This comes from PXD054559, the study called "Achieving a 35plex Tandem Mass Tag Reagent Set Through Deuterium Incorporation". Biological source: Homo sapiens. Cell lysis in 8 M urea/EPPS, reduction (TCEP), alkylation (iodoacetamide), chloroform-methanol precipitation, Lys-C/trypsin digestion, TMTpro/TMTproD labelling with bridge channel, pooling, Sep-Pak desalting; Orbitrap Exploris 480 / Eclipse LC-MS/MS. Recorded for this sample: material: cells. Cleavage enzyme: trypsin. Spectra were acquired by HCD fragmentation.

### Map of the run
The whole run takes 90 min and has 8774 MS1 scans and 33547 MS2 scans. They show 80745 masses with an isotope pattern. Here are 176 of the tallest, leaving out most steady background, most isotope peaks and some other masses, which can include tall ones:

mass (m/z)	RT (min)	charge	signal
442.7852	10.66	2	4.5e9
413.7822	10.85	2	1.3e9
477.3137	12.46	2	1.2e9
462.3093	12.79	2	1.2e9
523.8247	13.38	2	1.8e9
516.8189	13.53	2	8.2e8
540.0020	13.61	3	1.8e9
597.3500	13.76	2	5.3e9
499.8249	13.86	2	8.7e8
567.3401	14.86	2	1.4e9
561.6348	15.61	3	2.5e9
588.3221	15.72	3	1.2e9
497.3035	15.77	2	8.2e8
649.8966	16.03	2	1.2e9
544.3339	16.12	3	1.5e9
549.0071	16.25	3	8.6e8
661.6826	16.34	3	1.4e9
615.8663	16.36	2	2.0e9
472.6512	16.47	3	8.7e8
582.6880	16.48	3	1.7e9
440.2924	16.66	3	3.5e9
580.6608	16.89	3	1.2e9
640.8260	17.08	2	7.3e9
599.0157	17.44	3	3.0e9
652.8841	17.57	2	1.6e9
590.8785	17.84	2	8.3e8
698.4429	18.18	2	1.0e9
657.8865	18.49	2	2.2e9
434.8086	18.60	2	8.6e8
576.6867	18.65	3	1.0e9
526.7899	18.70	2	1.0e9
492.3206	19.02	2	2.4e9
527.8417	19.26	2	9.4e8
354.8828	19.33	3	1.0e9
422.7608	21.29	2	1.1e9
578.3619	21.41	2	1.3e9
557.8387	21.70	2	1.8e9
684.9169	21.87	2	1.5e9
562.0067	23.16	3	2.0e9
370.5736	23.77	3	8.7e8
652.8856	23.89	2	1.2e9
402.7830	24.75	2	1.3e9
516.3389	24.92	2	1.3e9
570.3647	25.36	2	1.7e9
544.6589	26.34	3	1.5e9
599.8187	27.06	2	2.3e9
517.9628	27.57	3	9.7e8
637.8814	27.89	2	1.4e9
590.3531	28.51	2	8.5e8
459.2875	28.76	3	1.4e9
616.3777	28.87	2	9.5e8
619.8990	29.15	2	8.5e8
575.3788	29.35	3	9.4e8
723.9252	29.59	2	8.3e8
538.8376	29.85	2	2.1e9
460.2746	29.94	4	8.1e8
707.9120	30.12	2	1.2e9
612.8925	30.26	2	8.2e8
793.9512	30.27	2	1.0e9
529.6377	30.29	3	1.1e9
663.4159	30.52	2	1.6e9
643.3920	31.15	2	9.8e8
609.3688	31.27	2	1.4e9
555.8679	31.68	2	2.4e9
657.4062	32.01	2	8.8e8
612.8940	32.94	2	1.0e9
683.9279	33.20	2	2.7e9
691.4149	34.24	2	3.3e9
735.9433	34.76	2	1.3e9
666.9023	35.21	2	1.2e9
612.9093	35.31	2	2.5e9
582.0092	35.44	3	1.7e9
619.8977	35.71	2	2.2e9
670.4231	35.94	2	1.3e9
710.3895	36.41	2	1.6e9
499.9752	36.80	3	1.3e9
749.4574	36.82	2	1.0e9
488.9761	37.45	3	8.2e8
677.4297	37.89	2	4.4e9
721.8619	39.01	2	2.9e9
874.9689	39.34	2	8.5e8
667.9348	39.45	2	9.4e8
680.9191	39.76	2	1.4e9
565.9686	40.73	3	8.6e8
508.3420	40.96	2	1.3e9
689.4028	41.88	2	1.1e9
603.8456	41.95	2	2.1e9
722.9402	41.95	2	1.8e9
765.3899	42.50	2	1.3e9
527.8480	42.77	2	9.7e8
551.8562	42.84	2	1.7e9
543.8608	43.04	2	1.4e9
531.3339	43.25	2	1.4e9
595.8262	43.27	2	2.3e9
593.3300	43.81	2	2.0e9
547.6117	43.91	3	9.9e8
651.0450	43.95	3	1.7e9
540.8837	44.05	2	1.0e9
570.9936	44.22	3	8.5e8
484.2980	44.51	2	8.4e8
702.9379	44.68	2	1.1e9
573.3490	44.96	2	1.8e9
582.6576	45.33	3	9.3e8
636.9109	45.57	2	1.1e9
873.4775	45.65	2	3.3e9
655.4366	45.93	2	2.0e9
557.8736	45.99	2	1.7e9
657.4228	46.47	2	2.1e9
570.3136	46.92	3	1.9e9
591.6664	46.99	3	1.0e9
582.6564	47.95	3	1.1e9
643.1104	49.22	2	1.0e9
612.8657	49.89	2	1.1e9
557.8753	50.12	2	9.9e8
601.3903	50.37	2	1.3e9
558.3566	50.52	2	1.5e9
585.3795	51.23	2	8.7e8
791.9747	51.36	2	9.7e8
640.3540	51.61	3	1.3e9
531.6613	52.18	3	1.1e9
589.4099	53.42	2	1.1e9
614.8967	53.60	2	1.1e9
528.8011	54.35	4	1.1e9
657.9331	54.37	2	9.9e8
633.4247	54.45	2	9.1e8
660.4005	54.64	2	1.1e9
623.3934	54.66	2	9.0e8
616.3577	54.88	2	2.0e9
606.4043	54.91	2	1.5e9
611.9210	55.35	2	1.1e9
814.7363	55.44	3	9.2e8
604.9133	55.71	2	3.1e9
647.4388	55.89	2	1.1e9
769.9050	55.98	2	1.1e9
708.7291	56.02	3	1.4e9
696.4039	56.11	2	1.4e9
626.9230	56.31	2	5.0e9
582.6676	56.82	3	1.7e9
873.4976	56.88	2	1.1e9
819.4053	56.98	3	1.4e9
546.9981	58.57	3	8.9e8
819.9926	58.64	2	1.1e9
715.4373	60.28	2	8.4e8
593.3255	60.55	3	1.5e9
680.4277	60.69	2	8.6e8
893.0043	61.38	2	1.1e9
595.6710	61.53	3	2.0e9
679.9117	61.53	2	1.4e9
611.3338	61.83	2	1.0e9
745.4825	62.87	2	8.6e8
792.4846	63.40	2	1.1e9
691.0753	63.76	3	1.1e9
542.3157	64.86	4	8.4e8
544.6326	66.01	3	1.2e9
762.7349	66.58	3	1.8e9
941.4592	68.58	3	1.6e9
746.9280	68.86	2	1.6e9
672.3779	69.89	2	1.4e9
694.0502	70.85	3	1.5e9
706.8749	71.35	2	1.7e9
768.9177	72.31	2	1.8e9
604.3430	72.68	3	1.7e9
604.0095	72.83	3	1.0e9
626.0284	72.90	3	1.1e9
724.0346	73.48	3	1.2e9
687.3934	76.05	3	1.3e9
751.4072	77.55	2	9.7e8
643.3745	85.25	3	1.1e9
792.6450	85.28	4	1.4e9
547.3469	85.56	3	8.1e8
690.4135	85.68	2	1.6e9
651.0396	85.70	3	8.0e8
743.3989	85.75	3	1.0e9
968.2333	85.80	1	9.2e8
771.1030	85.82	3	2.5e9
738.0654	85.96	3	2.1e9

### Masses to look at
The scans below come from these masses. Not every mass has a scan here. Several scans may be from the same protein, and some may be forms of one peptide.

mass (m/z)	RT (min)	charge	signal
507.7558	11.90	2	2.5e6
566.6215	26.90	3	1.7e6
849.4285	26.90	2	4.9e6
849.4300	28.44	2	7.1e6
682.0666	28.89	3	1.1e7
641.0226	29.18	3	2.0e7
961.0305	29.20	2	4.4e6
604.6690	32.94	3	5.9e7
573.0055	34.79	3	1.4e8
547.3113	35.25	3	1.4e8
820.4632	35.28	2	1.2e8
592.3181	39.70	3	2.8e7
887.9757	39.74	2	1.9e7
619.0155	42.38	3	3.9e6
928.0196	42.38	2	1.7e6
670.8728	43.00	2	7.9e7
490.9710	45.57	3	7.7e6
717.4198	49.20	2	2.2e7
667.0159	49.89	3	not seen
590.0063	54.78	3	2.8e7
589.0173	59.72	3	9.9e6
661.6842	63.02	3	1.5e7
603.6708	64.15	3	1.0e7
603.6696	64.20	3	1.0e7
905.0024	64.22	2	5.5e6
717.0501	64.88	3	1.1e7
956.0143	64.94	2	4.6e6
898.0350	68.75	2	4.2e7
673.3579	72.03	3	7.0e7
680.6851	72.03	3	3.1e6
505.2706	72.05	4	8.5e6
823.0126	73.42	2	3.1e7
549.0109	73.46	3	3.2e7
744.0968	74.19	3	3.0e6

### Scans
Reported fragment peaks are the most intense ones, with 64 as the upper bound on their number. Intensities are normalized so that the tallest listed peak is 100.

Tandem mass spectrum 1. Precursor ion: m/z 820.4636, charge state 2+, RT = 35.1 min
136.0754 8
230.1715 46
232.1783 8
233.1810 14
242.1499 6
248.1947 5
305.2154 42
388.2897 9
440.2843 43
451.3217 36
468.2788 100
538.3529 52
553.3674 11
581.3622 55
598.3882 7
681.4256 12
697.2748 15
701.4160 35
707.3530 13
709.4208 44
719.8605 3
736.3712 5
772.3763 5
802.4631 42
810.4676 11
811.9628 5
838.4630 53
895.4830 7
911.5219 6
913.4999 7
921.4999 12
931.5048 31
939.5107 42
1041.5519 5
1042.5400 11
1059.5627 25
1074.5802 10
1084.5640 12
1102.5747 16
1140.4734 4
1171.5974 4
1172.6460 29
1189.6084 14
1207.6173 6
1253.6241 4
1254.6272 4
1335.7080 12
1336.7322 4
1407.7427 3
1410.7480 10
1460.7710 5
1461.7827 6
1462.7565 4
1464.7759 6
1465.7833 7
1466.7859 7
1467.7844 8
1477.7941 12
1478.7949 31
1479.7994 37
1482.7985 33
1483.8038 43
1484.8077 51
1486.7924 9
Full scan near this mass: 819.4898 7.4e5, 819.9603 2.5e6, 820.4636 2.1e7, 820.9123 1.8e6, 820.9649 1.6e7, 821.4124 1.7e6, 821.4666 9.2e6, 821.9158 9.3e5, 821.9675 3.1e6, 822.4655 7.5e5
Shortlist:
  (tmtpro)-YLQETYSK(tmtpro) (0.99)
Fragment matches:
| m/z | ion |
|---|---|
| 136.0754 | imm(Y) |
| 242.1499 | internal LQ |
| 305.2154 | intact tag |
| 440.2843 | a1 |
| 451.3217 | y1 |
| 468.2788 | b1 |
| 538.3529 | y2 |
| 553.3674 | a2 |
| 581.3622 | b2 |
| 681.4256 | a3 |
| 701.4160 | y3 |
| 709.4208 | b3 |
| 802.4631 | y4 |
| 810.4676 | a4 |
| 838.4630 | b4 |
| 911.5219 | a5 |
| 913.4999 | y5-H2O |
| 921.4999 | b5-H2O |
| 931.5048 | y5 |
| 939.5107 | b5 |
| 1041.5519 | y6-H2O |
| 1042.5400 | y6-NH3 |
| 1059.5627 | y6 |
| 1074.5802 | a6 |
| 1084.5640 | b6-H2O |
| 1102.5747 | b6 |
| 1171.5974 | b7-H2O |
| 1172.6460 | y7 |
| 1189.6084 | b7 |

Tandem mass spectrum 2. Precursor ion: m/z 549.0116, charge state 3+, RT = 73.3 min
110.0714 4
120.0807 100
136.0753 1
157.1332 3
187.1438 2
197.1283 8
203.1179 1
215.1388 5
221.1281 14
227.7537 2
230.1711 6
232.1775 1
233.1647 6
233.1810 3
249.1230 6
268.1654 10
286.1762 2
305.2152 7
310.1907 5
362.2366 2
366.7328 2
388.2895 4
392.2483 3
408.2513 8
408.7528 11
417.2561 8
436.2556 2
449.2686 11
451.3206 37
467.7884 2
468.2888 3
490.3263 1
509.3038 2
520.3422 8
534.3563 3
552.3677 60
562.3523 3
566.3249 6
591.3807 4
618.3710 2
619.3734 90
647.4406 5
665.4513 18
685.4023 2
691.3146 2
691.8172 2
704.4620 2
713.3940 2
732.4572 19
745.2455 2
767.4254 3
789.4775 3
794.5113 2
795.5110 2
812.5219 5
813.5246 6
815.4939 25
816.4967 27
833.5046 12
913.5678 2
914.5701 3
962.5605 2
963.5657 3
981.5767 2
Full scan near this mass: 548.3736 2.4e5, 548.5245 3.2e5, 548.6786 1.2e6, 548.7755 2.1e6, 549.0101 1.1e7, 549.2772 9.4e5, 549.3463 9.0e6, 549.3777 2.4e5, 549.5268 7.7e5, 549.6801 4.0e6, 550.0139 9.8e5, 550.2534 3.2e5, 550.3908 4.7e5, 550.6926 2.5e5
Shortlist:
  (tmtpro)-SGVAITFLTK(tmtpro) (0.99)
Fragment matches:
| m/z | ion |
|---|---|
| 120.0807 | imm(F) |
| 187.1438 | internal IT-CO |
| 197.1283 | internal IT-H2O |
| 215.1388 | internal IT |
| 221.1281 | internal TF-CO |
| 249.1230 | internal TF |
| 268.1654 | internal AIT-H2O |
| 286.1762 | internal AIT |
| 305.2152 | intact tag |
| 392.2483 | b1 |
| 449.2686 | b2 |
| 451.3206 | y1 |
| 520.3422 | a3 |
| 534.3563 | y2-H2O |
| 552.3677 | y2 |
| 591.3807 | a4 |
| 619.3734 | b4 |
| 647.4406 | y3-H2O |
| 665.4513 | y3 |
| 704.4620 | a5 |
| 732.4572 | b5 |
| 794.5113 | y4-H2O |
| 795.5110 | y4-H2O iso1 |
| 812.5219 | y4 |
| 815.4939 | b6-H2O |
| 833.5046 | b6 |
| 913.5678 | y5 |
| 914.5701 | y5 iso1 |
| 962.5605 | b7-H2O |

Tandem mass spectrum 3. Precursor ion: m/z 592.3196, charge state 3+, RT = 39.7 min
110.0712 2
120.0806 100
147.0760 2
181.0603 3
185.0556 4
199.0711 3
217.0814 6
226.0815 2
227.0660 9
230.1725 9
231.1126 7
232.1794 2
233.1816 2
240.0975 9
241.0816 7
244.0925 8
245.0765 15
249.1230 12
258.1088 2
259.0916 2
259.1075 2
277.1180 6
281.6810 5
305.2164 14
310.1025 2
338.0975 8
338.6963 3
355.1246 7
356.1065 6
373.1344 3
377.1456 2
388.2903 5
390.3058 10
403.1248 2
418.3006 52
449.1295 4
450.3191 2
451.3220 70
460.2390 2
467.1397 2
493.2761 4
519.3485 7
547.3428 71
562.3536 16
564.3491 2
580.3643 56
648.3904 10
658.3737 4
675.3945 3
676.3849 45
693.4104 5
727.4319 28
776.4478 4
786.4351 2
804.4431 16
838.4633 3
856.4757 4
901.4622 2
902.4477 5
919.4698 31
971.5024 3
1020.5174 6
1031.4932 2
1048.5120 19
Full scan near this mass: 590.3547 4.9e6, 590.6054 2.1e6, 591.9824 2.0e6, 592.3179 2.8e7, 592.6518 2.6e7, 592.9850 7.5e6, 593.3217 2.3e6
Shortlist:
  (tmtpro)-LEEQDEFEK(tmtpro) (0.99)
Fragment matches:
| m/z | ion |
|---|---|
| 120.0806 | imm(F) |
| 217.0814 | internal DE-CO |
| 227.0660 | internal DE-H2O |
| 240.0975 | internal EQ-H2O |
| 241.0816 | internal EE-H2O |
| 244.0925 | internal QD |
| 245.0765 | internal DE |
| 249.1230 | internal EF-CO |
| 258.1088 | internal EQ |
| 259.0916 | internal EE |
| 259.1075 | internal EF-H2O |
| 277.1180 | internal EF |
| 281.6810 | y2-H2O²⁺ |
| 305.2164 | intact tag |
| 355.1246 | internal EQD-H2O |
| 373.1344 | internal EQD |
| 390.3058 | a1 |
| 418.3006 | b1 |
| 451.3220 | y1 |
| 519.3485 | a2 |
| 547.3428 | b2 |
| 562.3536 | y2-H2O |
| 580.3643 | y2 |
| 648.3904 | a3 |
| 658.3737 | b3-H2O |
| 676.3849 | b3 |
| 727.4319 | y3 |
| 776.4478 | a4 |
| 786.4351 | b4-H2O |
| 804.4431 | b4 |
| 838.4633 | y4-H2O |
| 856.4757 | y4 |
| 901.4622 | b5-H2O |
| 902.4477 | b5-NH3 |
| 919.4698 | b5 |
| 971.5024 | y5 |
| 1020.5174 | a6 |
| 1031.4932 | b6-NH3 |
| 1048.5120 | b6 |

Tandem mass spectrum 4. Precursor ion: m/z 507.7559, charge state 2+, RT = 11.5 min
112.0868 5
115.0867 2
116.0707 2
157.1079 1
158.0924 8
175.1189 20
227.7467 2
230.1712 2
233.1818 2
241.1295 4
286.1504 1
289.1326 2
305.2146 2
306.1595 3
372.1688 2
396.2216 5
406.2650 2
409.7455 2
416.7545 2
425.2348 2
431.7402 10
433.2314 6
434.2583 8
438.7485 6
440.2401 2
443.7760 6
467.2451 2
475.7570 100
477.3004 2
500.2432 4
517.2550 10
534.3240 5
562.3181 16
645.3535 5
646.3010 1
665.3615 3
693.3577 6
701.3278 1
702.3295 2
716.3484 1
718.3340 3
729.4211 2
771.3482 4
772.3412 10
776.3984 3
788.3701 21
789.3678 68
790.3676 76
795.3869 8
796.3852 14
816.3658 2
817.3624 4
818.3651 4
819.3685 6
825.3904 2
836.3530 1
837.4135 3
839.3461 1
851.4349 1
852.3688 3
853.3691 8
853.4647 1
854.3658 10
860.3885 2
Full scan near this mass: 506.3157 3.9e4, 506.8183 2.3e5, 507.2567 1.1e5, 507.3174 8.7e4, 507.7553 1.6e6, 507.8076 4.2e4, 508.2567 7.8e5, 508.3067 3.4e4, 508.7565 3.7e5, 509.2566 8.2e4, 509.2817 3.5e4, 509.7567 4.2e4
Shortlist: no reliable match

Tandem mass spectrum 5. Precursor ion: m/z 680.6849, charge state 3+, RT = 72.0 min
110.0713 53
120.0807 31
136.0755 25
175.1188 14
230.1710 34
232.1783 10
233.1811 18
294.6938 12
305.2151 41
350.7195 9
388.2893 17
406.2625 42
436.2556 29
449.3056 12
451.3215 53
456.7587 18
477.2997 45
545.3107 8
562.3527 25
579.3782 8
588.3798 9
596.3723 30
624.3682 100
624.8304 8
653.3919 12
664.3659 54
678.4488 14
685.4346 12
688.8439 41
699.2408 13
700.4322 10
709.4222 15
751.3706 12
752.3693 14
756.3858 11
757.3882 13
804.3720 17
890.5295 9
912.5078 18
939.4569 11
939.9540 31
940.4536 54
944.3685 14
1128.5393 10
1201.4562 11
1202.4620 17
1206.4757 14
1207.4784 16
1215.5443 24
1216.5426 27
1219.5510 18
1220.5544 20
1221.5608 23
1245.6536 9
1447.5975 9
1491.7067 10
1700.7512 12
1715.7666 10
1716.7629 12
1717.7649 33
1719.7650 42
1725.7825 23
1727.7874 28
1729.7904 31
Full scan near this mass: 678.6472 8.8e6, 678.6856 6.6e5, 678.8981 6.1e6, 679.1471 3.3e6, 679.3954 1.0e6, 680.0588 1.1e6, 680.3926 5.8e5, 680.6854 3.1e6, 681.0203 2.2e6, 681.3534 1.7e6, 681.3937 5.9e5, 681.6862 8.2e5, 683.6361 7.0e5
Shortlist:
  (tmtpro)-MIDMGFEPDVQK(tmtpro) + a sodium ion in place of a proton (+21.982 Da) (site open) (0.90)
Fragment matches:
| m/z | ion |
|---|---|
| 120.0807 | imm(F) |
| 305.2151 | intact tag |
| 436.2556 | b1 |
| 451.3215 | y1 |
| 456.7587 | y5²⁺ |
| 562.3527 | y2-NH3 |
| 579.3782 | y2 |
| 664.3659 | b3 |
| 678.4488 | y3 |
| 688.8439 | y9²⁺ |
| 912.5078 | y5 |
| 1128.5393 | b7 |
| 1491.7067 | y10 |

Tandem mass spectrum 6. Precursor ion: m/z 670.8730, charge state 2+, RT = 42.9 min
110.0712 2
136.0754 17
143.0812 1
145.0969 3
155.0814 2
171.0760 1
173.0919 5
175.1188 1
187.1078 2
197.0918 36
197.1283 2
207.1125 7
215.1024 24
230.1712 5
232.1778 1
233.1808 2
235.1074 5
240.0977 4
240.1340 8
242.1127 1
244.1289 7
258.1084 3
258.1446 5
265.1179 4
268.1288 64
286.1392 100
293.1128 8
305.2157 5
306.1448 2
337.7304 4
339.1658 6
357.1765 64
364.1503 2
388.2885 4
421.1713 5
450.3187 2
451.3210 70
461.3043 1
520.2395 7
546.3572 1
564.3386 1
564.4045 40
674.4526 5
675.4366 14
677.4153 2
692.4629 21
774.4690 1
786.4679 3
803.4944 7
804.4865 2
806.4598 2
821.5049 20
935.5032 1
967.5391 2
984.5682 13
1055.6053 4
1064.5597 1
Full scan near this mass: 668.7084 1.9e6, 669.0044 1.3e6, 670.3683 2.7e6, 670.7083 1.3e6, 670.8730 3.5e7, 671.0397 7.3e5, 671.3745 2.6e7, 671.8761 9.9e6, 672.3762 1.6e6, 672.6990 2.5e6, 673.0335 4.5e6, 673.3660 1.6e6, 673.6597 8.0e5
Shortlist:
  (ac)-ATAAYEQLK(tmtpro) (0.99)
Fragment matches:
| m/z | ion |
|---|---|
| 136.0754 | imm(Y) |
| 143.0812 | internal AA |
| 145.0969 | internal TA-CO |
| 155.0814 | internal TA-H2O |
| 173.0919 | internal TA |
| 187.1078 | a2 |
| 197.0918 | b2-H2O |
| 207.1125 | internal AY-CO |
| 215.1024 | b2 |
| 235.1074 | internal AY |
| 240.0977 | internal EQ-H2O |
| 244.1289 | internal TAA |
| 258.1084 | internal EQ |
| 258.1446 | a3 |
| 265.1179 | internal YE-CO |
| 268.1288 | b3-H2O |
| 286.1392 | b3 |
| 293.1128 | internal YE |
| 305.2157 | intact tag |
| 306.1448 | internal AAY |
| 339.1658 | b4-H2O |
| 357.1765 | b4 |
| 364.1503 | internal AYE |
| 421.1713 | internal YEQ |
| 451.3210 | y1 |
| 520.2395 | b5 |
| 564.4045 | y2 |
| 674.4526 | y3-H2O |
| 675.4366 | y3-NH3 |
| 692.4629 | y3 |
| 803.4944 | y4-H2O |
| 821.5049 | y4 |
| 967.5391 | y5-NH3 |
| 984.5682 | y5 |
| 1055.6053 | y6 |

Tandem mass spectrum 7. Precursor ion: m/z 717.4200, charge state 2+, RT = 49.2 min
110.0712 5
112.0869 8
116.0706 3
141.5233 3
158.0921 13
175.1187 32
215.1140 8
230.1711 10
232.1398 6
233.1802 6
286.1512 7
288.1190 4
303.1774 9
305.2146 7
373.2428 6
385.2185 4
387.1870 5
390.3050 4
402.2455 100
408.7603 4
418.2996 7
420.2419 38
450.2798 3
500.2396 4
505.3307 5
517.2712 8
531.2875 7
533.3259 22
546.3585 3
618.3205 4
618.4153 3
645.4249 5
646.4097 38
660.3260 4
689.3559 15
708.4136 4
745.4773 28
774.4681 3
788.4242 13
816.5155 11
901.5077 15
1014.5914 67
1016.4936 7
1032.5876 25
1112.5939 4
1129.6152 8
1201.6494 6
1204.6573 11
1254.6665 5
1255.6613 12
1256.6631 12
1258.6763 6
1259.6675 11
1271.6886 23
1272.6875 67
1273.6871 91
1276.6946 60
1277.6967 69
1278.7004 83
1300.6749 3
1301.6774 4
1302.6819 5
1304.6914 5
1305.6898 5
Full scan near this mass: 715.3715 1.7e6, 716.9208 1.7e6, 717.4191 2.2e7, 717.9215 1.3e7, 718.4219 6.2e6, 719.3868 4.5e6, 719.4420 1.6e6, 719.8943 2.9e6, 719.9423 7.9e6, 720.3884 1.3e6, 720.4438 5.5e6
Shortlist:
  (tmtpro)-DILVATDVAGR (0.99)
Fragment matches:
| m/z | ion |
|---|---|
| 112.0869 | imm(R-NH3) |
| 158.0921 | y1-NH3 |
| 175.1187 | y1 |
| 215.1140 | y2-NH3 |
| 232.1398 | y2 |
| 286.1512 | y3-NH3 |
| 288.1190 | internal ATD |
| 303.1774 | y3 |
| 305.2146 | intact tag |
| 385.2185 | y4-NH3 |
| 387.1870 | internal VATD |
| 402.2455 | y4 |
| 420.2419 | b1 |
| 505.3307 | a2 |
| 517.2712 | y5 |
| 533.3259 | b2 |
| 618.3205 | y6 |
| 618.4153 | a3 |
| 646.4097 | b3 |
| 689.3559 | y7 |
| 708.4136 | precursor-H2O²⁺ |
| 745.4773 | b4 |
| 788.4242 | y8 |
| 816.5155 | b5 |
| 901.5077 | y9 |
| 1014.5914 | y10 |
| 1032.5876 | b7 |
Apparently also in the isolation window: (tmtpro)-IGAVEEELNR (2+), giving y4 531.2875, b3 546.3585, b4 645.4249, y5 660.3260, b5 774.4681, y9 1016.4936

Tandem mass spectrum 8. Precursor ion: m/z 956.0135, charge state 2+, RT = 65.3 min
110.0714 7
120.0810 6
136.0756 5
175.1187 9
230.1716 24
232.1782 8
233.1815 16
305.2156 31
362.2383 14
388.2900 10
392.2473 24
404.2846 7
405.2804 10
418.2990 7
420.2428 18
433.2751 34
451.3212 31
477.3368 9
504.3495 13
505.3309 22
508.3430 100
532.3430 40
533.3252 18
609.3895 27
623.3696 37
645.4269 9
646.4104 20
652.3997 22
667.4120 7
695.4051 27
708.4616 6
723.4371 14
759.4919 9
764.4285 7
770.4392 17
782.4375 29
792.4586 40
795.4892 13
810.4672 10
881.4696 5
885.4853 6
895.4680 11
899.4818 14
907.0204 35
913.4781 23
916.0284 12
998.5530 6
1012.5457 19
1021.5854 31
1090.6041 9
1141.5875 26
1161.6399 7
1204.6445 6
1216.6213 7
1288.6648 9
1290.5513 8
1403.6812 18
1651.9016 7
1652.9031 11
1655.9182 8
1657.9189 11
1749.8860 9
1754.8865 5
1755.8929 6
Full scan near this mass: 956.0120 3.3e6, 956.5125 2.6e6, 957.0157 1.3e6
Shortlist:
  (tmtpro)-GAVYSMVEFN(deam)GK(tmtpro) (0.99)
Fragment matches:
| m/z | ion |
|---|---|
| 120.0810 | imm(F) |
| 136.0756 | imm(Y) |
| 305.2156 | intact tag |
| 362.2383 | b1 |
| 405.2804 | a2 |
| 433.2751 | b2 |
| 451.3212 | y1 |
| 504.3495 | a3 |
| 508.3430 | y2 |
| 532.3430 | b3 |
| 623.3696 | y3 |
| 667.4120 | a4 |
| 695.4051 | b4 |
| 764.4285 | b5-H2O |
| 770.4392 | y4 |
| 782.4375 | b5 |
| 881.4696 | y5-H2O |
| 885.4853 | a6 |
| 895.4680 | b6-H2O |
| 899.4818 | y5 |
| 913.4781 | b6 |
| 998.5530 | y6 |
| 1012.5457 | b7 |
| 1141.5875 | b8 |
| 1216.6213 | y8 |
| 1288.6648 | b9 |
| 1403.6812 | b10 |

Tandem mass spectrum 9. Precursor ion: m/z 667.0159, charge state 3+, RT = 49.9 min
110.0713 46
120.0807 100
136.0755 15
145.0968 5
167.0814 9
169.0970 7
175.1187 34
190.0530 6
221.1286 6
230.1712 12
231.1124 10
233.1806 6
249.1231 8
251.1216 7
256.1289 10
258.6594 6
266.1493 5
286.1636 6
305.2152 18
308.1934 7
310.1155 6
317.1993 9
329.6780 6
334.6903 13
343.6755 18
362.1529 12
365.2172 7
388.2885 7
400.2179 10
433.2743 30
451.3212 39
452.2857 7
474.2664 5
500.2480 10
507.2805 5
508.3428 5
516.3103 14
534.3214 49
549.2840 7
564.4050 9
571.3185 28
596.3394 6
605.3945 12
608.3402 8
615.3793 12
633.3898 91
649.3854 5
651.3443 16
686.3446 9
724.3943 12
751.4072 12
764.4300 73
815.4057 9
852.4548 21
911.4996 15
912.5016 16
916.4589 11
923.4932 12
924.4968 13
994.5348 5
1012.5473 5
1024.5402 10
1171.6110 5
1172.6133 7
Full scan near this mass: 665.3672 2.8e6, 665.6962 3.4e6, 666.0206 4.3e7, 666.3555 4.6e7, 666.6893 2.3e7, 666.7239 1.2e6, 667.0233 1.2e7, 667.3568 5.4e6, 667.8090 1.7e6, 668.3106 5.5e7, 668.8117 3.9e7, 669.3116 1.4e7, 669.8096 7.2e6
Shortlist:
  (tmtpro)-QTVMFTATM(ox)PPAVER (0.99)
Fragment matches:
| m/z | ion |
|---|---|
| 120.0807 | imm(F) |
| 169.0970 | internal PA |
| 175.1187 | y1 |
| 221.1286 | internal FT-CO |
| 231.1124 | internal FT-H2O |
| 249.1231 | internal FT |
| 266.1493 | internal PPA |
| 286.1636 | y5²⁺ |
| 305.2152 | intact tag |
| 334.6903 | y6²⁺ |
| 365.2172 | internal PPAV |
| 433.2743 | b1 |
| 474.2664 | y4 |
| 516.3103 | b2-H2O |
| 534.3214 | b2 |
| 571.3185 | y5 |
| 605.3945 | a3 |
| 615.3793 | b3-H2O |
| 633.3898 | b3 |
| 651.3443 | y6-NH3 |
| 751.4072 | y7-CH4SO |
| 764.4300 | b4 |
| 815.4057 | y7 |
| 852.4548 | y8-CH4SO |
| 911.4996 | b5 |
| 912.5016 | b5 iso1 |
| 916.4589 | y8 |
| 923.4932 | y9-CH4SO |
| 924.4968 | y9-CH4SO iso1 |
| 994.5348 | b6-H2O |
| 1012.5473 | b6 |
| 1024.5402 | y10-CH4SO |
| 1171.6110 | y11-CH4SO |
| 1172.6133 | y11-CH4SO iso1 |

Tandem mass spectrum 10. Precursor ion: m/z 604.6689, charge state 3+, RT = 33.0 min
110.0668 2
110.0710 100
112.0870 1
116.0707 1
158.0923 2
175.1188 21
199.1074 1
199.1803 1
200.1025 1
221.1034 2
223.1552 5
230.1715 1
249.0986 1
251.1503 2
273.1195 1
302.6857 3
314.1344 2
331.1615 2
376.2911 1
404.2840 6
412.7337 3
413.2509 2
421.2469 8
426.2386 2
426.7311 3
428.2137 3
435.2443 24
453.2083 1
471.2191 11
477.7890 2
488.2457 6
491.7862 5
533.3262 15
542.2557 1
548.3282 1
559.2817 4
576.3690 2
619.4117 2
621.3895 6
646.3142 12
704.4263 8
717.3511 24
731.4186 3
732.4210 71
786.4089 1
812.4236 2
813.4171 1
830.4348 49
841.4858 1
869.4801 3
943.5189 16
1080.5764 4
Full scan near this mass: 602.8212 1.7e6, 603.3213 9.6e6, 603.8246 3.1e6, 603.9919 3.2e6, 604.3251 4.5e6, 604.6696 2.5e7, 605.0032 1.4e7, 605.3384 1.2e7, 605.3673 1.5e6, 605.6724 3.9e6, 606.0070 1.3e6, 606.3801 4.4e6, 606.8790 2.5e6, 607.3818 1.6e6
Shortlist:
  (tmtpro)-VEAQHILASAPTDR (0.99)
Fragment matches:
| m/z | ion |
|---|---|
| 110.0710 | imm(H) |
| 112.0870 | imm(R-NH3) |
| 158.0923 | y1-NH3 |
| 175.1188 | y1 |
| 199.1074 | internal PT |
| 200.1025 | internal AQ |
| 223.1552 | internal HI-CO |
| 251.1503 | internal HI |
| 273.1195 | y2-NH3 |
| 314.1344 | internal PTD |
| 376.2911 | a1 |
| 404.2840 | b1 |
| 426.2386 | b5-H2O²⁺ |
| 426.7311 | b5-NH3²⁺ |
| 435.2443 | b5²⁺ |
| 471.2191 | y4-NH3 |
| 488.2457 | y4 |
| 491.7862 | b6²⁺ |
| 533.3262 | b2 |
| 542.2557 | y5-NH3 |
| 548.3282 | b7²⁺ |
| 559.2817 | y5 |
| 576.3690 | a3 |
| 646.3142 | y6 |
| 704.4263 | a4 |
| 717.3511 | y7 |
| 732.4210 | b4 |
| 812.4236 | y8-H2O |
| 813.4171 | y8-NH3 |
| 830.4348 | y8 |
| 841.4858 | a5 |
| 869.4801 | b5 |
| 943.5189 | y9 |
| 1080.5764 | y10 |

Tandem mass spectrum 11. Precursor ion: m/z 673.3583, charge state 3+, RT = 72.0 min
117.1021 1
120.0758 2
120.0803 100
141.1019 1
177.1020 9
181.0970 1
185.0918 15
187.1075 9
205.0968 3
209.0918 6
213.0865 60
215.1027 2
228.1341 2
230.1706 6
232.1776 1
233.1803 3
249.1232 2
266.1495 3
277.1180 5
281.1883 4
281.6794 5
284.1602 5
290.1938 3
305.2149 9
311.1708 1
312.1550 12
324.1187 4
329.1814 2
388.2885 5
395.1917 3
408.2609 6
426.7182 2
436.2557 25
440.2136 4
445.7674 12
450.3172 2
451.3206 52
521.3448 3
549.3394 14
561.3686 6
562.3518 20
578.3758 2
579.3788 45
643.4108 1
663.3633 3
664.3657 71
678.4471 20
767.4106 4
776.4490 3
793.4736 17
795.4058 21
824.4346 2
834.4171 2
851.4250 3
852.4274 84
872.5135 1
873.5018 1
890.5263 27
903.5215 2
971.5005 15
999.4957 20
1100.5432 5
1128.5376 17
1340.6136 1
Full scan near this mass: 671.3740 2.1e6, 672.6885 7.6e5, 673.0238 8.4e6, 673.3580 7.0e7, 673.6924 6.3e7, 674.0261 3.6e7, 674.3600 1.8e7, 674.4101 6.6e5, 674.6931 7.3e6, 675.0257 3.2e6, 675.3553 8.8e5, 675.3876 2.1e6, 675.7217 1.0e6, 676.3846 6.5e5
Relative to scan 5, the neutral mass is about 21.98 Da lighter. Shared peaks include that scan's b1, b3, b7, y1, y2 and y3. Moved by the same mass, divided by the ion's charge: that scan's y5 to 890.5263, y5²⁺ to 445.7674.
Shortlist:
  (tmtpro)-MIDMGFEPDVQK(tmtpro) (0.99)
Fragment matches:
| m/z | ion |
|---|---|
| 120.0803 | imm(F) |
| 177.1020 | internal GF-CO |
| 185.0918 | internal PD-CO |
| 187.1075 | internal DV-CO |
| 205.0968 | internal GF |
| 213.0865 | internal PD |
| 215.1027 | internal DV |
| 228.1341 | internal VQ |
| 249.1232 | internal FE-CO |
| 277.1180 | internal FE |
| 281.6794 | y2-NH3²⁺ |
| 290.1938 | y2²⁺ |
| 305.2149 | intact tag |
| 312.1550 | internal PDV |
| 408.2609 | a1 |
| 436.2557 | b1 |
| 440.2136 | internal PDVQ |
| 445.7674 | y5²⁺ |
| 451.3206 | y1 |
| 521.3448 | a2 |
| 549.3394 | b2 |
| 561.3686 | y2-H2O |
| 562.3518 | y2-NH3 |
| 579.3788 | y2 |
| 664.3657 | b3 |
| 678.4471 | y3 |
| 767.4106 | a4 |
| 776.4490 | y4-NH3 |
| 793.4736 | y4 |
| 795.4058 | b4 |
| 824.4346 | a5 |
| 834.4171 | b5-H2O |
| 852.4274 | b5 |
| 872.5135 | y5-H2O |
| 873.5018 | y5-NH3 |
| 890.5263 | y5 |
| 971.5005 | a6 |
| 999.4957 | b6 |
| 1100.5432 | a7 |
| 1128.5376 | b7 |
| 1340.6136 | b9 |

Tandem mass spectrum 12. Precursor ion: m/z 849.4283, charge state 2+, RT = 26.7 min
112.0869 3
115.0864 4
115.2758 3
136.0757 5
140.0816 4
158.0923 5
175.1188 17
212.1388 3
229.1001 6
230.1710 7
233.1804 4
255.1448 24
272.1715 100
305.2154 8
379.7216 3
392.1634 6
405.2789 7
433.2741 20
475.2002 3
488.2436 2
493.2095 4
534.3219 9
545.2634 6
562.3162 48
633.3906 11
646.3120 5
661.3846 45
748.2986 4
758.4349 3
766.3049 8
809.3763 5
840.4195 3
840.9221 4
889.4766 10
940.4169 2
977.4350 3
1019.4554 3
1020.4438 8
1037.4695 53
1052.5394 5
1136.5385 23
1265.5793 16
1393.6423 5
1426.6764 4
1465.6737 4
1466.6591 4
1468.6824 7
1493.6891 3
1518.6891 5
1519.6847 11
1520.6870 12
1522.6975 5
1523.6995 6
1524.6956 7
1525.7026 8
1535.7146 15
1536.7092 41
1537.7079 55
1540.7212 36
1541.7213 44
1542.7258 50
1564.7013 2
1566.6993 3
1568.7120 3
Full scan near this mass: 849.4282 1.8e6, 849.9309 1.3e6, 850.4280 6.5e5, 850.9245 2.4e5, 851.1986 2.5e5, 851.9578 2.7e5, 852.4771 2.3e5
Shortlist:
  (tmtpro)-QEVPMYTGSEPR (0.99)
Fragment matches:
| m/z | ion |
|---|---|
| 112.0869 | imm(R-NH3) |
| 136.0757 | imm(Y) |
| 158.0923 | y1-NH3 |
| 175.1188 | y1 |
| 229.1001 | internal PM |
| 255.1448 | y2-NH3 |
| 272.1715 | y2 |
| 305.2154 | intact tag |
| 392.1634 | internal PMY |
| 405.2789 | a1 |
| 433.2741 | b1 |
| 488.2436 | y4 |
| 493.2095 | internal PMYT |
| 534.3219 | a2 |
| 545.2634 | y5 |
| 562.3162 | b2 |
| 633.3906 | a3 |
| 646.3120 | y6 |
| 661.3846 | b3 |
| 758.4349 | b4 |
| 809.3763 | y7 |
| 840.4195 | precursor-H2O²⁺ |
| 840.9221 | precursor-NH3²⁺ |
| 889.4766 | b5 |
| 940.4169 | y8 |
| 1019.4554 | y9-H2O |
| 1020.4438 | y9-NH3 |
| 1037.4695 | y9 |
| 1052.5394 | b6 |
| 1136.5385 | y10 |
| 1265.5793 | y11 |
| 1426.6764 | b10 |

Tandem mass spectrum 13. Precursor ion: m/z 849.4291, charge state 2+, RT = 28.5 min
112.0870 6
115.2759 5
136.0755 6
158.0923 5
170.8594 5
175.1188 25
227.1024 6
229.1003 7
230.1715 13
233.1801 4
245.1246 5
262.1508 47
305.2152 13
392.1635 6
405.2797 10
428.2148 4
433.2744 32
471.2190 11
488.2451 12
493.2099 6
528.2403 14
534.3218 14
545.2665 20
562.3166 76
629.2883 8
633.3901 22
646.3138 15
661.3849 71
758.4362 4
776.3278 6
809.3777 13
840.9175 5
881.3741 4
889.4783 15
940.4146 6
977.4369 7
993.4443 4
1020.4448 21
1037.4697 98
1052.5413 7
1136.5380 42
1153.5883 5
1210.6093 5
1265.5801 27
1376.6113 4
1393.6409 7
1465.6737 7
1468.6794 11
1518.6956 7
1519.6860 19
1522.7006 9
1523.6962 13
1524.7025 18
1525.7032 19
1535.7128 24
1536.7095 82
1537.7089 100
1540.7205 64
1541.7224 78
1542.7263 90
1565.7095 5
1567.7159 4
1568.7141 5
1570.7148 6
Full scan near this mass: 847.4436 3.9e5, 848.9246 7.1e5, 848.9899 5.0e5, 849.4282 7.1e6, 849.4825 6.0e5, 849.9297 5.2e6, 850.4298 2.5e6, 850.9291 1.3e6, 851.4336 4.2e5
Shortlist:
  (tmtpro)-QEVPMYTGPESR (0.99)
Fragment matches:
| m/z | ion |
|---|---|
| 112.0870 | imm(R-NH3) |
| 136.0755 | imm(Y) |
| 158.0923 | y1-NH3 |
| 175.1188 | y1 |
| 227.1024 | internal PE |
| 229.1003 | internal PM |
| 245.1246 | y2-NH3 |
| 262.1508 | y2 |
| 305.2152 | intact tag |
| 392.1635 | internal PMY |
| 405.2797 | a1 |
| 433.2744 | b1 |
| 471.2190 | y4-NH3 |
| 488.2451 | y4 |
| 493.2099 | internal PMYT |
| 528.2403 | y5-NH3 |
| 534.3218 | a2 |
| 545.2665 | y5 |
| 562.3166 | b2 |
| 629.2883 | y6-NH3 |
| 633.3901 | a3 |
| 646.3138 | y6 |
| 661.3849 | b3 |
| 758.4362 | b4 |
| 809.3777 | y7 |
| 840.9175 | precursor-NH3²⁺ |
| 889.4783 | b5 |
| 940.4146 | y8 |
| 1020.4448 | y9-NH3 |
| 1037.4697 | y9 |
| 1052.5413 | b6 |
| 1136.5380 | y10 |
| 1153.5883 | b7 |
| 1210.6093 | b8 |
| 1265.5801 | y11 |

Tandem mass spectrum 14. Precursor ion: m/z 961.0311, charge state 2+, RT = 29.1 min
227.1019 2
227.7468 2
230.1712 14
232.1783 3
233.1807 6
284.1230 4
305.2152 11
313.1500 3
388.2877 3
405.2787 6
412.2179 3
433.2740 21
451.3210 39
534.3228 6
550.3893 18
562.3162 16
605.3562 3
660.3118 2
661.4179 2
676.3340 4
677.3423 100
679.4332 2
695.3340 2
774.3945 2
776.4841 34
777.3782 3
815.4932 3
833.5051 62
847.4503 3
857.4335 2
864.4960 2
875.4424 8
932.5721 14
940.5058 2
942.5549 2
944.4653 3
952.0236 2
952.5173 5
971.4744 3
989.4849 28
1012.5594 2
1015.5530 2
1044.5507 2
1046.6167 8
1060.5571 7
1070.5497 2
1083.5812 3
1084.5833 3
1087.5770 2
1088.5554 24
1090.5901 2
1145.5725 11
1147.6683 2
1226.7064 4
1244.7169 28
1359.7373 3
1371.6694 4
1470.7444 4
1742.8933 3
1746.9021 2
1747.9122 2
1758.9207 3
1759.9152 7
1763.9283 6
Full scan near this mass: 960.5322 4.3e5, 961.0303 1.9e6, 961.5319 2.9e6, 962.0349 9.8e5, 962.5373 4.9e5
Shortlist:
  (tmtpro)-QEDPTNVGPEVK(tmtpro) (0.99)
Fragment matches:
| m/z | ion |
|---|---|
| 227.1019 | internal PE |
| 284.1230 | internal GPE |
| 305.2152 | intact tag |
| 313.1500 | internal PTN |
| 405.2787 | a1 |
| 412.2179 | internal PTNV |
| 433.2740 | b1 |
| 451.3210 | y1 |
| 534.3228 | a2 |
| 550.3893 | y2 |
| 562.3162 | b2 |
| 660.3118 | b3-NH3 |
| 661.4179 | y3-H2O |
| 677.3423 | b3 |
| 679.4332 | y3 |
| 774.3945 | b4 |
| 776.4841 | y4 |
| 815.4932 | y5-H2O |
| 833.5051 | y5 |
| 847.4503 | a5 |
| 857.4335 | b5-H2O |
| 875.4424 | b5 |
| 932.5721 | y6 |
| 952.0236 | precursor-H2O²⁺ |
| 952.5173 | precursor-NH3²⁺ |
| 971.4744 | b6-H2O |
| 989.4849 | b6 |
| 1046.6167 | y7 |
| 1060.5571 | a7 |
| 1070.5497 | b7-H2O |
| 1088.5554 | b7 |
| 1145.5725 | b8 |
| 1147.6683 | y8 |
| 1226.7064 | y9-H2O |
| 1244.7169 | y9 |
| 1359.7373 | y10 |
| 1371.6694 | b10 |
| 1470.7444 | b11 |

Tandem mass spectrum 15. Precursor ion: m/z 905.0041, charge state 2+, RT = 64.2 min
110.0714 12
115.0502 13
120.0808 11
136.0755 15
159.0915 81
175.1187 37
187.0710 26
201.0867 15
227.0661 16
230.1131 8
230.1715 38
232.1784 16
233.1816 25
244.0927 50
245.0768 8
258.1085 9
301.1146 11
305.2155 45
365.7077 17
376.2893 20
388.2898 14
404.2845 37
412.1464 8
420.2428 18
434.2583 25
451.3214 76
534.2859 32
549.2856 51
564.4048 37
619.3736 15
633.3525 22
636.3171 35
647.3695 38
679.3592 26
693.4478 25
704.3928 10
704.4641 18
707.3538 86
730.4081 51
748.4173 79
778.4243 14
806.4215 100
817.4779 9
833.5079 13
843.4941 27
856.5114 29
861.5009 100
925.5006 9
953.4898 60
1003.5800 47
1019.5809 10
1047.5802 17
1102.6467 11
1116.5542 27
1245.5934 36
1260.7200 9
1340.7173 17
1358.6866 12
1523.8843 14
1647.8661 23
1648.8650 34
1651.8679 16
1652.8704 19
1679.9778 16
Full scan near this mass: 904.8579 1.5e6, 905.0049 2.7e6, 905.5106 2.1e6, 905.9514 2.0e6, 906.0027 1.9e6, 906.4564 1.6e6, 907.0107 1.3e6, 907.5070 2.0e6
Shortlist:
  (tmtpro)-EDSAVFYELK(tmtpro) (0.99)
Fragment matches:
| m/z | ion |
|---|---|
| 120.0808 | imm(F) |
| 136.0755 | imm(Y) |
| 305.2155 | intact tag |
| 434.2583 | b1 |
| 451.3214 | y1 |
| 549.2856 | b2 |
| 564.4048 | y2 |
| 636.3171 | b3 |
| 679.3592 | a4 |
| 693.4478 | y3 |
| 707.3538 | b4 |
| 778.4243 | a5 |
| 806.4215 | b5 |
| 856.5114 | y4 |
| 925.5006 | a6 |
| 953.4898 | b6 |
| 1003.5800 | y5 |
| 1102.6467 | y6 |
| 1116.5542 | b7 |
| 1245.5934 | b8 |
| 1260.7200 | y8 |
| 1358.6866 | b9 |

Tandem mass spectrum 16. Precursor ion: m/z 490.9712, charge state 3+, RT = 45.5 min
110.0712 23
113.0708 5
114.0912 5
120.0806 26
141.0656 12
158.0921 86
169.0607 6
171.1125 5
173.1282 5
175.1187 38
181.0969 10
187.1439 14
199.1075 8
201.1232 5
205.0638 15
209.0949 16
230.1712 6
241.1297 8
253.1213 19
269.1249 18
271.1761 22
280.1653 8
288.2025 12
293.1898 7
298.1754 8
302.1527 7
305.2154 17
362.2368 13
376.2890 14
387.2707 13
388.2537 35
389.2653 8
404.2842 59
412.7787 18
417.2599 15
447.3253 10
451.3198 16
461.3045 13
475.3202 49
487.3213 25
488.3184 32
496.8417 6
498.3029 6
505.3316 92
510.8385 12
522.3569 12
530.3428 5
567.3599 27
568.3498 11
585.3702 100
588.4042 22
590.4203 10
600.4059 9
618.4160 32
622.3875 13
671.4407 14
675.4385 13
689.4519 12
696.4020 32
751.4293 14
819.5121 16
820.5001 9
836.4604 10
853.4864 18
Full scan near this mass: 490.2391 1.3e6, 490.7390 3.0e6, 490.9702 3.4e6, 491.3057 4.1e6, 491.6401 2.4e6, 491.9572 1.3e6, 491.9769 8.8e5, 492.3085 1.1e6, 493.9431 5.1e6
Shortlist:
  (tmtpro)-VTLGT(-h2o)QPTVLR (0.90)
Fragment matches:
| m/z | ion |
|---|---|
| 113.0708 | internal GT(-h2o)-CO |
| 141.0656 | internal GT(-h2o) |
| 158.0921 | y1-NH3 |
| 171.1125 | internal LG |
| 173.1282 | internal TV-CO |
| 175.1187 | y1 |
| 181.0969 | internal PT-H2O |
| 199.1075 | internal PT |
| 201.1232 | internal TV |
| 269.1249 | internal GT(-h2o)Q |
| 271.1761 | y2-NH3 |
| 280.1653 | internal PTV-H2O |
| 288.2025 | y2 |
| 293.1898 | y5²⁺ |
| 298.1754 | internal PTV |
| 305.2154 | intact tag |
| 376.2890 | a1 |
| 387.2707 | y3 |
| 404.2842 | b1 |
| 487.3213 | b2-H2O |
| 488.3184 | y4 |
| 505.3316 | b2 |
| 567.3599 | y5-H2O |
| 568.3498 | y5-NH3 |
| 585.3702 | y5 |
| 590.4203 | a3 |
| 600.4059 | b3-H2O |
| 618.4160 | b3 |
| 675.4385 | b4 |
| 696.4020 | y6-NH3 |
| 836.4604 | y8-NH3 |
| 853.4864 | y8 |

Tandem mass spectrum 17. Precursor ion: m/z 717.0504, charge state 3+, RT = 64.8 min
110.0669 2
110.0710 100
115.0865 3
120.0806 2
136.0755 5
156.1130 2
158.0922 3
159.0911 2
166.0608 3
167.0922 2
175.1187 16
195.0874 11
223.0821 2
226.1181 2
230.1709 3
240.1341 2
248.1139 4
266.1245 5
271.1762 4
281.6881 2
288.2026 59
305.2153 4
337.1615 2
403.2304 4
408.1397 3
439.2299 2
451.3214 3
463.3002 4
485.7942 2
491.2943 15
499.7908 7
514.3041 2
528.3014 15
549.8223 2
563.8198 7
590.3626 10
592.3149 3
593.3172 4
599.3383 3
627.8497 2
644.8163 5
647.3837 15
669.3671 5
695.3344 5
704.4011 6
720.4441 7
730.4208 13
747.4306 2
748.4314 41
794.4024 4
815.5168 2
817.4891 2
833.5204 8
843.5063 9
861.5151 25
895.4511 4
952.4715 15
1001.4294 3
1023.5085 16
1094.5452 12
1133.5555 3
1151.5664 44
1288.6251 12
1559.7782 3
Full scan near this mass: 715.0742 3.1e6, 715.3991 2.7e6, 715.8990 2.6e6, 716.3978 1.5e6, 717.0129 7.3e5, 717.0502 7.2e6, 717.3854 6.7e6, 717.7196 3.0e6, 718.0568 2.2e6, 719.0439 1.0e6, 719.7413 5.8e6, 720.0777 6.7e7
Shortlist:
  (tmtpro)-WVGTIHGAAGTVYEDLR (0.99)
Fragment matches:
| m/z | ion |
|---|---|
| 110.0710 | imm(H) |
| 136.0755 | imm(Y) |
| 158.0922 | y1-NH3 |
| 159.0911 | imm(W) |
| 167.0922 | internal HG-CO |
| 175.1187 | y1 |
| 195.0874 | internal HG |
| 266.1245 | internal HGA |
| 271.1762 | y2-NH3 |
| 288.2026 | y2 |
| 305.2153 | intact tag |
| 337.1615 | internal HGAA |
| 403.2304 | y3 |
| 408.1397 | internal YED |
| 463.3002 | a1 |
| 491.2943 | b1 |
| 499.7908 | b6²⁺ |
| 528.3014 | b7²⁺ |
| 563.8198 | b8²⁺ |
| 590.3626 | b2 |
| 599.3383 | b9²⁺ |
| 627.8497 | b10²⁺ |
| 644.8163 | y12²⁺ |
| 647.3837 | b3 |
| 669.3671 | b11-H2O²⁺ |
| 695.3344 | y5 |
| 730.4208 | b4-H2O |
| 748.4314 | b4 |
| 794.4024 | y6 |
| 833.5204 | a5 |
| 843.5063 | b5-H2O |
| 861.5151 | b5 |
| 895.4511 | y7 |
| 952.4715 | y8 |
| 1023.5085 | y9 |
| 1094.5452 | y10 |
| 1133.5555 | y11-H2O |
| 1151.5664 | y11 |
| 1288.6251 | y12 |
| 1559.7782 | y15 |

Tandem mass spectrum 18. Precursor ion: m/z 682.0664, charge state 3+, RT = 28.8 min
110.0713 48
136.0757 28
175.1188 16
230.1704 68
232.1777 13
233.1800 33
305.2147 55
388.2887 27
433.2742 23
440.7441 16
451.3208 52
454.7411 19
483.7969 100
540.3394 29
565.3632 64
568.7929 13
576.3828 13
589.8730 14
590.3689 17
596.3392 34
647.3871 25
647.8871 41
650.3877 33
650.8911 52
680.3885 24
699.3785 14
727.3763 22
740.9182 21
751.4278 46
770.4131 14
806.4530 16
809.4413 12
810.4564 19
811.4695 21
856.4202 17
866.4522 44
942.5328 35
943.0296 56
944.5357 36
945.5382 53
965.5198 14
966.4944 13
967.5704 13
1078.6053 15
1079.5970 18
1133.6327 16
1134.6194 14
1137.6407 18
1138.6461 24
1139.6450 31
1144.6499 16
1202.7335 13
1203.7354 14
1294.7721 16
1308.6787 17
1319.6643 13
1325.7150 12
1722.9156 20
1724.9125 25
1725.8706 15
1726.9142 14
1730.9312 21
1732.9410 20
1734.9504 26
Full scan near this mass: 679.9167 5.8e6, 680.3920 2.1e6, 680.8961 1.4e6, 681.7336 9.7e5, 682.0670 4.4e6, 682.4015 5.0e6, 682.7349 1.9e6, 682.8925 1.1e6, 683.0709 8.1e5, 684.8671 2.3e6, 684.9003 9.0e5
Shortlist:
  (tmtpro)-K(tmtpro)NDLVDADNK(tmtpro) (0.99)
Fragment matches:
| m/z | ion |
|---|---|
| 305.2147 | intact tag |
| 451.3208 | y1 |
| 483.7969 | b3²⁺ |
| 540.3394 | b4²⁺ |
| 565.3632 | y2 |
| 589.8730 | b5²⁺ |
| 647.3871 | b6²⁺ |
| 680.3885 | y3 |
| 751.4278 | y4 |
| 866.4522 | y5 |
| 965.5198 | y6 |
| 1078.6053 | y7 |

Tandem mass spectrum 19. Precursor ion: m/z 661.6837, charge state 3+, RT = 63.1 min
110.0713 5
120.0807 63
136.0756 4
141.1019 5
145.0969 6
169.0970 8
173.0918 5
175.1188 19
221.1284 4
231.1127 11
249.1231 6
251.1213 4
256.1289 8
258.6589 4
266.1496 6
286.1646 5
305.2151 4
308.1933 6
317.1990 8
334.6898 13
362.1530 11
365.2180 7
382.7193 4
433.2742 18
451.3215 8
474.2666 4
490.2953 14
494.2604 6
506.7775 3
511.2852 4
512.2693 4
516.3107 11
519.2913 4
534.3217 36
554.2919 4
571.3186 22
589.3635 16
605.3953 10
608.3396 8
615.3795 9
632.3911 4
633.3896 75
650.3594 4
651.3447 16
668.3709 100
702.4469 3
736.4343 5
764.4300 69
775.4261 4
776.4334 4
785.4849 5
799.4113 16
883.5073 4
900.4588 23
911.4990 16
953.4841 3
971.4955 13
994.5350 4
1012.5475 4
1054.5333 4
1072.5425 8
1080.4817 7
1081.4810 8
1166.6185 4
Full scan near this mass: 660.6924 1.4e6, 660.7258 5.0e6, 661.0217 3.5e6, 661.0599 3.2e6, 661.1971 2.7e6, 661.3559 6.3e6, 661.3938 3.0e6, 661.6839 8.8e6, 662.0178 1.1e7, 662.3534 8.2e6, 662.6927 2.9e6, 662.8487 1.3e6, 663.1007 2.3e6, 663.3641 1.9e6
Against scan 9, this peptide measures about 16.00 Da lighter. Recurring here: that scan's b4, b5, b6, y1, y4, y5, y5²⁺ and y6²⁺. Shifted by that mass: that scan's y7 to 799.4113, y8 to 900.4588.
Shortlist:
  (tmtpro)-QTVMFTATMPPAVER (0.99)
Fragment matches:
| m/z | ion |
|---|---|
| 120.0807 | imm(F) |
| 141.1019 | internal PA-CO |
| 145.0969 | internal TA-CO |
| 169.0970 | internal PA |
| 173.0918 | internal TA |
| 175.1188 | y1 |
| 221.1284 | internal FT-CO |
| 231.1127 | internal FT-H2O |
| 249.1231 | internal FT |
| 266.1496 | internal PPA |
| 286.1646 | y5²⁺ |
| 305.2151 | intact tag |
| 334.6898 | y6²⁺ |
| 365.2180 | internal PPAV |
| 433.2742 | b1 |
| 474.2666 | y4 |
| 494.2604 | internal PPAVE |
| 516.3107 | b2-H2O |
| 534.3217 | b2 |
| 554.2919 | y5-NH3 |
| 571.3186 | y5 |
| 605.3953 | a3 |
| 615.3795 | b3-H2O |
| 633.3896 | b3 |
| 650.3594 | y6-H2O |
| 651.3447 | y6-NH3 |
| 668.3709 | y6 |
| 736.4343 | a4 |
| 764.4300 | b4 |
| 799.4113 | y7 |
| 883.5073 | a5 |
| 900.4588 | y8 |
| 911.4990 | b5 |
| 953.4841 | y9-H2O |
| 971.4955 | y9 |
| 994.5350 | b6-H2O |
| 1012.5475 | b6 |
| 1054.5333 | y10-H2O |
| 1072.5425 | y10 |
| 1166.6185 | b8-H2O |

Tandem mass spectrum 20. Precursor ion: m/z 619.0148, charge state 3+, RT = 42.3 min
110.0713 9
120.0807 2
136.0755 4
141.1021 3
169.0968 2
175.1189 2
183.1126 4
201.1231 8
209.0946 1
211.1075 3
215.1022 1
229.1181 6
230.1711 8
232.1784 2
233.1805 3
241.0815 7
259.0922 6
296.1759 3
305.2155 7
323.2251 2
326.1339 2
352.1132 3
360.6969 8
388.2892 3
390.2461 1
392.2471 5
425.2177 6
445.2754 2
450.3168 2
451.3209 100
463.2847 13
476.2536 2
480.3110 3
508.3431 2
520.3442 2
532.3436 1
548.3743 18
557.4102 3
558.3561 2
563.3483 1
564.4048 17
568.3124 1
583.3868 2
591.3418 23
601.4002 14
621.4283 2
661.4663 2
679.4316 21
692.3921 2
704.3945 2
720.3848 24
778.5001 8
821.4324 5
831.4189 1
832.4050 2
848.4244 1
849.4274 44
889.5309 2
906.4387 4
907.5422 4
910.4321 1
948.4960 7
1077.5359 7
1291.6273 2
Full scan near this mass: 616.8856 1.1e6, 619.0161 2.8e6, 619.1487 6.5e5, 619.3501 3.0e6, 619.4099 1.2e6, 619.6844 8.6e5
Shortlist:
  (tmtpro)-SAQEEVEVDIK(tmtpro) (0.99)
Fragment matches:
| m/z | ion |
|---|---|
| 201.1231 | internal EV-CO |
| 211.1075 | internal EV-H2O |
| 215.1022 | internal VD |
| 229.1181 | internal EV |
| 241.0815 | internal EE-H2O |
| 259.0922 | internal EE |
| 305.2155 | intact tag |
| 392.2471 | b1 |
| 445.2754 | b2-H2O |
| 451.3209 | y1 |
| 463.2847 | b2 |
| 563.3483 | a3 |
| 564.4048 | y2 |
| 591.3418 | b3 |
| 679.4316 | y3 |
| 692.3921 | a4 |
| 720.3848 | b4 |
| 778.5001 | y4 |
| 821.4324 | a5 |
| 831.4189 | b5-H2O |
| 832.4050 | b5-NH3 |
| 849.4274 | b5 |
| 889.5309 | y5-H2O |
| 907.5422 | y5 |
| 948.4960 | b6 |
| 1077.5359 | b7 |
| 1291.6273 | b9 |

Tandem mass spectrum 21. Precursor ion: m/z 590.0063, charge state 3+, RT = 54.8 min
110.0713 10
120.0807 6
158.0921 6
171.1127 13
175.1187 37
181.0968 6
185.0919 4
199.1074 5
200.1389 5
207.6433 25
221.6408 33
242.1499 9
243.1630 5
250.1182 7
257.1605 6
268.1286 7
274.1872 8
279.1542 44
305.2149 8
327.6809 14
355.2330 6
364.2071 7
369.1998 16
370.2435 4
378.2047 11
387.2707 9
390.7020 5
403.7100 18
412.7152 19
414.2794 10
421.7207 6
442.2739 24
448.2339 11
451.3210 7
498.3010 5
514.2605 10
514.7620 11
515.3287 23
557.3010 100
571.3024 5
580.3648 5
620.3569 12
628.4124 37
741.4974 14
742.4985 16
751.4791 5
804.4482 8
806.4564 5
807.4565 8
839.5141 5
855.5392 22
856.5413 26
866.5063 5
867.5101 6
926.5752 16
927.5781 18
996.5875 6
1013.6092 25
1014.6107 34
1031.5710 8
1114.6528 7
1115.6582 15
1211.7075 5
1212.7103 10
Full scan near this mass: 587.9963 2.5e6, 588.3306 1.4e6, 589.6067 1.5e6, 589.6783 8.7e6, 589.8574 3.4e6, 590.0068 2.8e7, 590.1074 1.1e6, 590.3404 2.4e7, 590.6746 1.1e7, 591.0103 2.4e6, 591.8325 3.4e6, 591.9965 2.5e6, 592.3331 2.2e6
Shortlist:
  (tmtpro)-HDPTSANLLQLVR (0.99)
Fragment matches:
| m/z | ion |
|---|---|
| 110.0713 | imm(H) |
| 158.0921 | y1-NH3 |
| 171.1127 | internal PT-CO |
| 175.1187 | y1 |
| 181.0968 | internal PT-H2O |
| 199.1074 | internal PT |
| 221.6408 | b1²⁺ |
| 242.1499 | internal LQ |
| 257.1605 | y2-NH3 |
| 274.1872 | y2 |
| 279.1542 | b2²⁺ |
| 305.2149 | intact tag |
| 327.6809 | b3²⁺ |
| 355.2330 | internal LLQ |
| 369.1998 | b4-H2O²⁺ |
| 370.2435 | y3-NH3 |
| 378.2047 | b4²⁺ |
| 387.2707 | y3 |
| 412.7152 | b5-H2O²⁺ |
| 414.2794 | a1 |
| 421.7207 | b5²⁺ |
| 442.2739 | b1 |
| 448.2339 | b6-H2O²⁺ |
| 498.3010 | y4-NH3 |
| 514.2605 | b7²⁺ |
| 514.7620 | b7²⁺ iso1 |
| 515.3287 | y4 |
| 557.3010 | b2 |
| 628.4124 | y5 |
| 741.4974 | y6 |
| 855.5392 | y7 |
| 926.5752 | y8 |
| 927.5781 | y8 iso1 |
| 996.5875 | y9-NH3 |
| 1013.6092 | y9 |
| 1114.6528 | y10 |
| 1211.7075 | y11 |

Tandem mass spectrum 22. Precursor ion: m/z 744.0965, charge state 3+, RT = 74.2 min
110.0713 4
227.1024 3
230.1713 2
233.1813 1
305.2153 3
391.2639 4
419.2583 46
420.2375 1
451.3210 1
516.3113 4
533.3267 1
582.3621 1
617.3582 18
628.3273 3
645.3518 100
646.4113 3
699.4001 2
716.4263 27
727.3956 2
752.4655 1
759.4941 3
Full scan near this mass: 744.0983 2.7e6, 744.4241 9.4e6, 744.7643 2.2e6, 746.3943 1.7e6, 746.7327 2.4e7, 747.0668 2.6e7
Shortlist:
  (tmtpro)-DILIHPELNEGLMK(tmtpro) (0.90)
Fragment matches:
| m/z | ion |
|---|---|
| 110.0713 | imm(H) |
| 305.2153 | intact tag |
| 420.2375 | b1 |
| 451.3210 | y1 |
| 533.3267 | b2 |
| 582.3621 | y2 |
| 646.4113 | b3 |
| 727.3956 | y10-H2O²⁺ |
| 752.4655 | y4 |
| 759.4941 | b4 |

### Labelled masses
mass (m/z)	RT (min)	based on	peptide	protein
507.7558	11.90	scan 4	unlabelled	-
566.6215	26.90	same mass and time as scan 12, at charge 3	(tmtpro)-QEVPMYTGSEPR	FAM120B
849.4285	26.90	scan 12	(tmtpro)-QEVPMYTGSEPR	FAM120B
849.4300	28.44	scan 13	(tmtpro)-QEVPMYTGPESR	FAM120B
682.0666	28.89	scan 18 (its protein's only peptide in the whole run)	(tmtpro)-K(tmtpro)NDLVDADNK(tmtpro)	EIF2D (rests on one peptide)
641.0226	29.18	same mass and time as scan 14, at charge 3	(tmtpro)-QEDPTNVGPEVK(tmtpro)	FAM120B
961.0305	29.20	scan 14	(tmtpro)-QEDPTNVGPEVK(tmtpro)	FAM120B
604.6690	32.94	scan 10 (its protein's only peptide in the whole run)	(tmtpro)-VEAQHILASAPTDR	PYCR3 (rests on one peptide)
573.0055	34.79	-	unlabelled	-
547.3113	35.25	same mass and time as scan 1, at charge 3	(tmtpro)-YLQETYSK(tmtpro)	UBE2C
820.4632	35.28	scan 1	(tmtpro)-YLQETYSK(tmtpro)	UBE2C
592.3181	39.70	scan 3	(tmtpro)-LEEQDEFEK(tmtpro)	SACM1L
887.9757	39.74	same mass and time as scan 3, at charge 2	(tmtpro)-LEEQDEFEK(tmtpro)	SACM1L
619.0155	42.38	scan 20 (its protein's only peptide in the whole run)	(tmtpro)-SAQEEVEVDIK(tmtpro)	MIDEAS (rests on one peptide)
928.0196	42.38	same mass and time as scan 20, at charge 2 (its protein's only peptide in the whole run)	(tmtpro)-SAQEEVEVDIK(tmtpro)	MIDEAS (rests on one peptide)
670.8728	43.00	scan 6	(ac)-ATAAYEQLK(tmtpro)	SACM1L
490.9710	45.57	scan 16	(tmtpro)-VTLGT(-h2o)QPTVLR	DDB1
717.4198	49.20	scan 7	(tmtpro)-DILVATDVAGR	DDX23
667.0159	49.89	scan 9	(tmtpro)-QTVMFTATM(ox)PPAVER	DDX23
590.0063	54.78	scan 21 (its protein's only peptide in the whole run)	(tmtpro)-HDPTSANLLQLVR	PRKD2 (rests on one peptide)
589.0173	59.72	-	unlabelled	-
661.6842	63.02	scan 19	(tmtpro)-QTVMFTATMPPAVER	DDX23
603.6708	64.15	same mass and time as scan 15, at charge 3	(tmtpro)-EDSAVFYELK(tmtpro)	DDX23
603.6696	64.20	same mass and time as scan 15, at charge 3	(tmtpro)-EDSAVFYELK(tmtpro)	DDX23
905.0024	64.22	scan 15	(tmtpro)-EDSAVFYELK(tmtpro)	DDX23
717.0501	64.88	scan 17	(tmtpro)-WVGTIHGAAGTVYEDLR	UBE2C
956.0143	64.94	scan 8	(tmtpro)-GAVYSMVEFN(deam)GK(tmtpro)	DDB1
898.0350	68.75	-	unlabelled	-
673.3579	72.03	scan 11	(tmtpro)-MIDMGFEPDVQK(tmtpro)	DDX23
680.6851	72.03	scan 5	(tmtpro)-MIDMGFEPDVQK(tmtpro) with a sodium ion in place of a proton (+21.982 Da) (unlocalised)	DDX23
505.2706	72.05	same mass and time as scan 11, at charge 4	(tmtpro)-MIDMGFEPDVQK(tmtpro)	DDX23
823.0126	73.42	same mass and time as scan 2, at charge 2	(tmtpro)-SGVAITFLTK(tmtpro)	DDX23
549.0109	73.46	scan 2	(tmtpro)-SGVAITFLTK(tmtpro)	DDX23
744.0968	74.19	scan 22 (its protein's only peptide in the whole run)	(tmtpro)-DILIHPELNEGLMK(tmtpro)	ELF3 (rests on one peptide)

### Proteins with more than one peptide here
- Scans 1 and 17: 2 peptides of Ubiquitin-conjugating enzyme E2 C (UBE2C, O00762). These scans cover residues 62-78 and 165-172 of its 179 residues.
- Scans 2, 5, 7, 9, 11, 15 and 19: 5 peptides of Probable ATP-dependent RNA helicase DDX23 (DDX23, Q9BUQ8). These scans cover residues 554-565, 601-615, 716-726 and 761-780 of its 820 residues.
- Scans 3 and 6: 2 peptides of Phosphatidylinositol-3-phosphatase SAC1 (SACM1L, Q9NTJ5). These scans cover residues 2-10 and 424-432 of its 587 residues.
- Scans 8 and 16: 2 peptides of DNA damage-binding protein 1 (DDB1, Q16531). These scans cover residues 629-639 and 868-879 of its 1140 residues.
- Scans 12, 13 and 14: 3 peptides of Constitutive coactivator of peroxisome proliferator-activated receptor gamma (FAM120B, Q96EK7). These scans cover residues 447-470 and 554-565 of its 910 residues.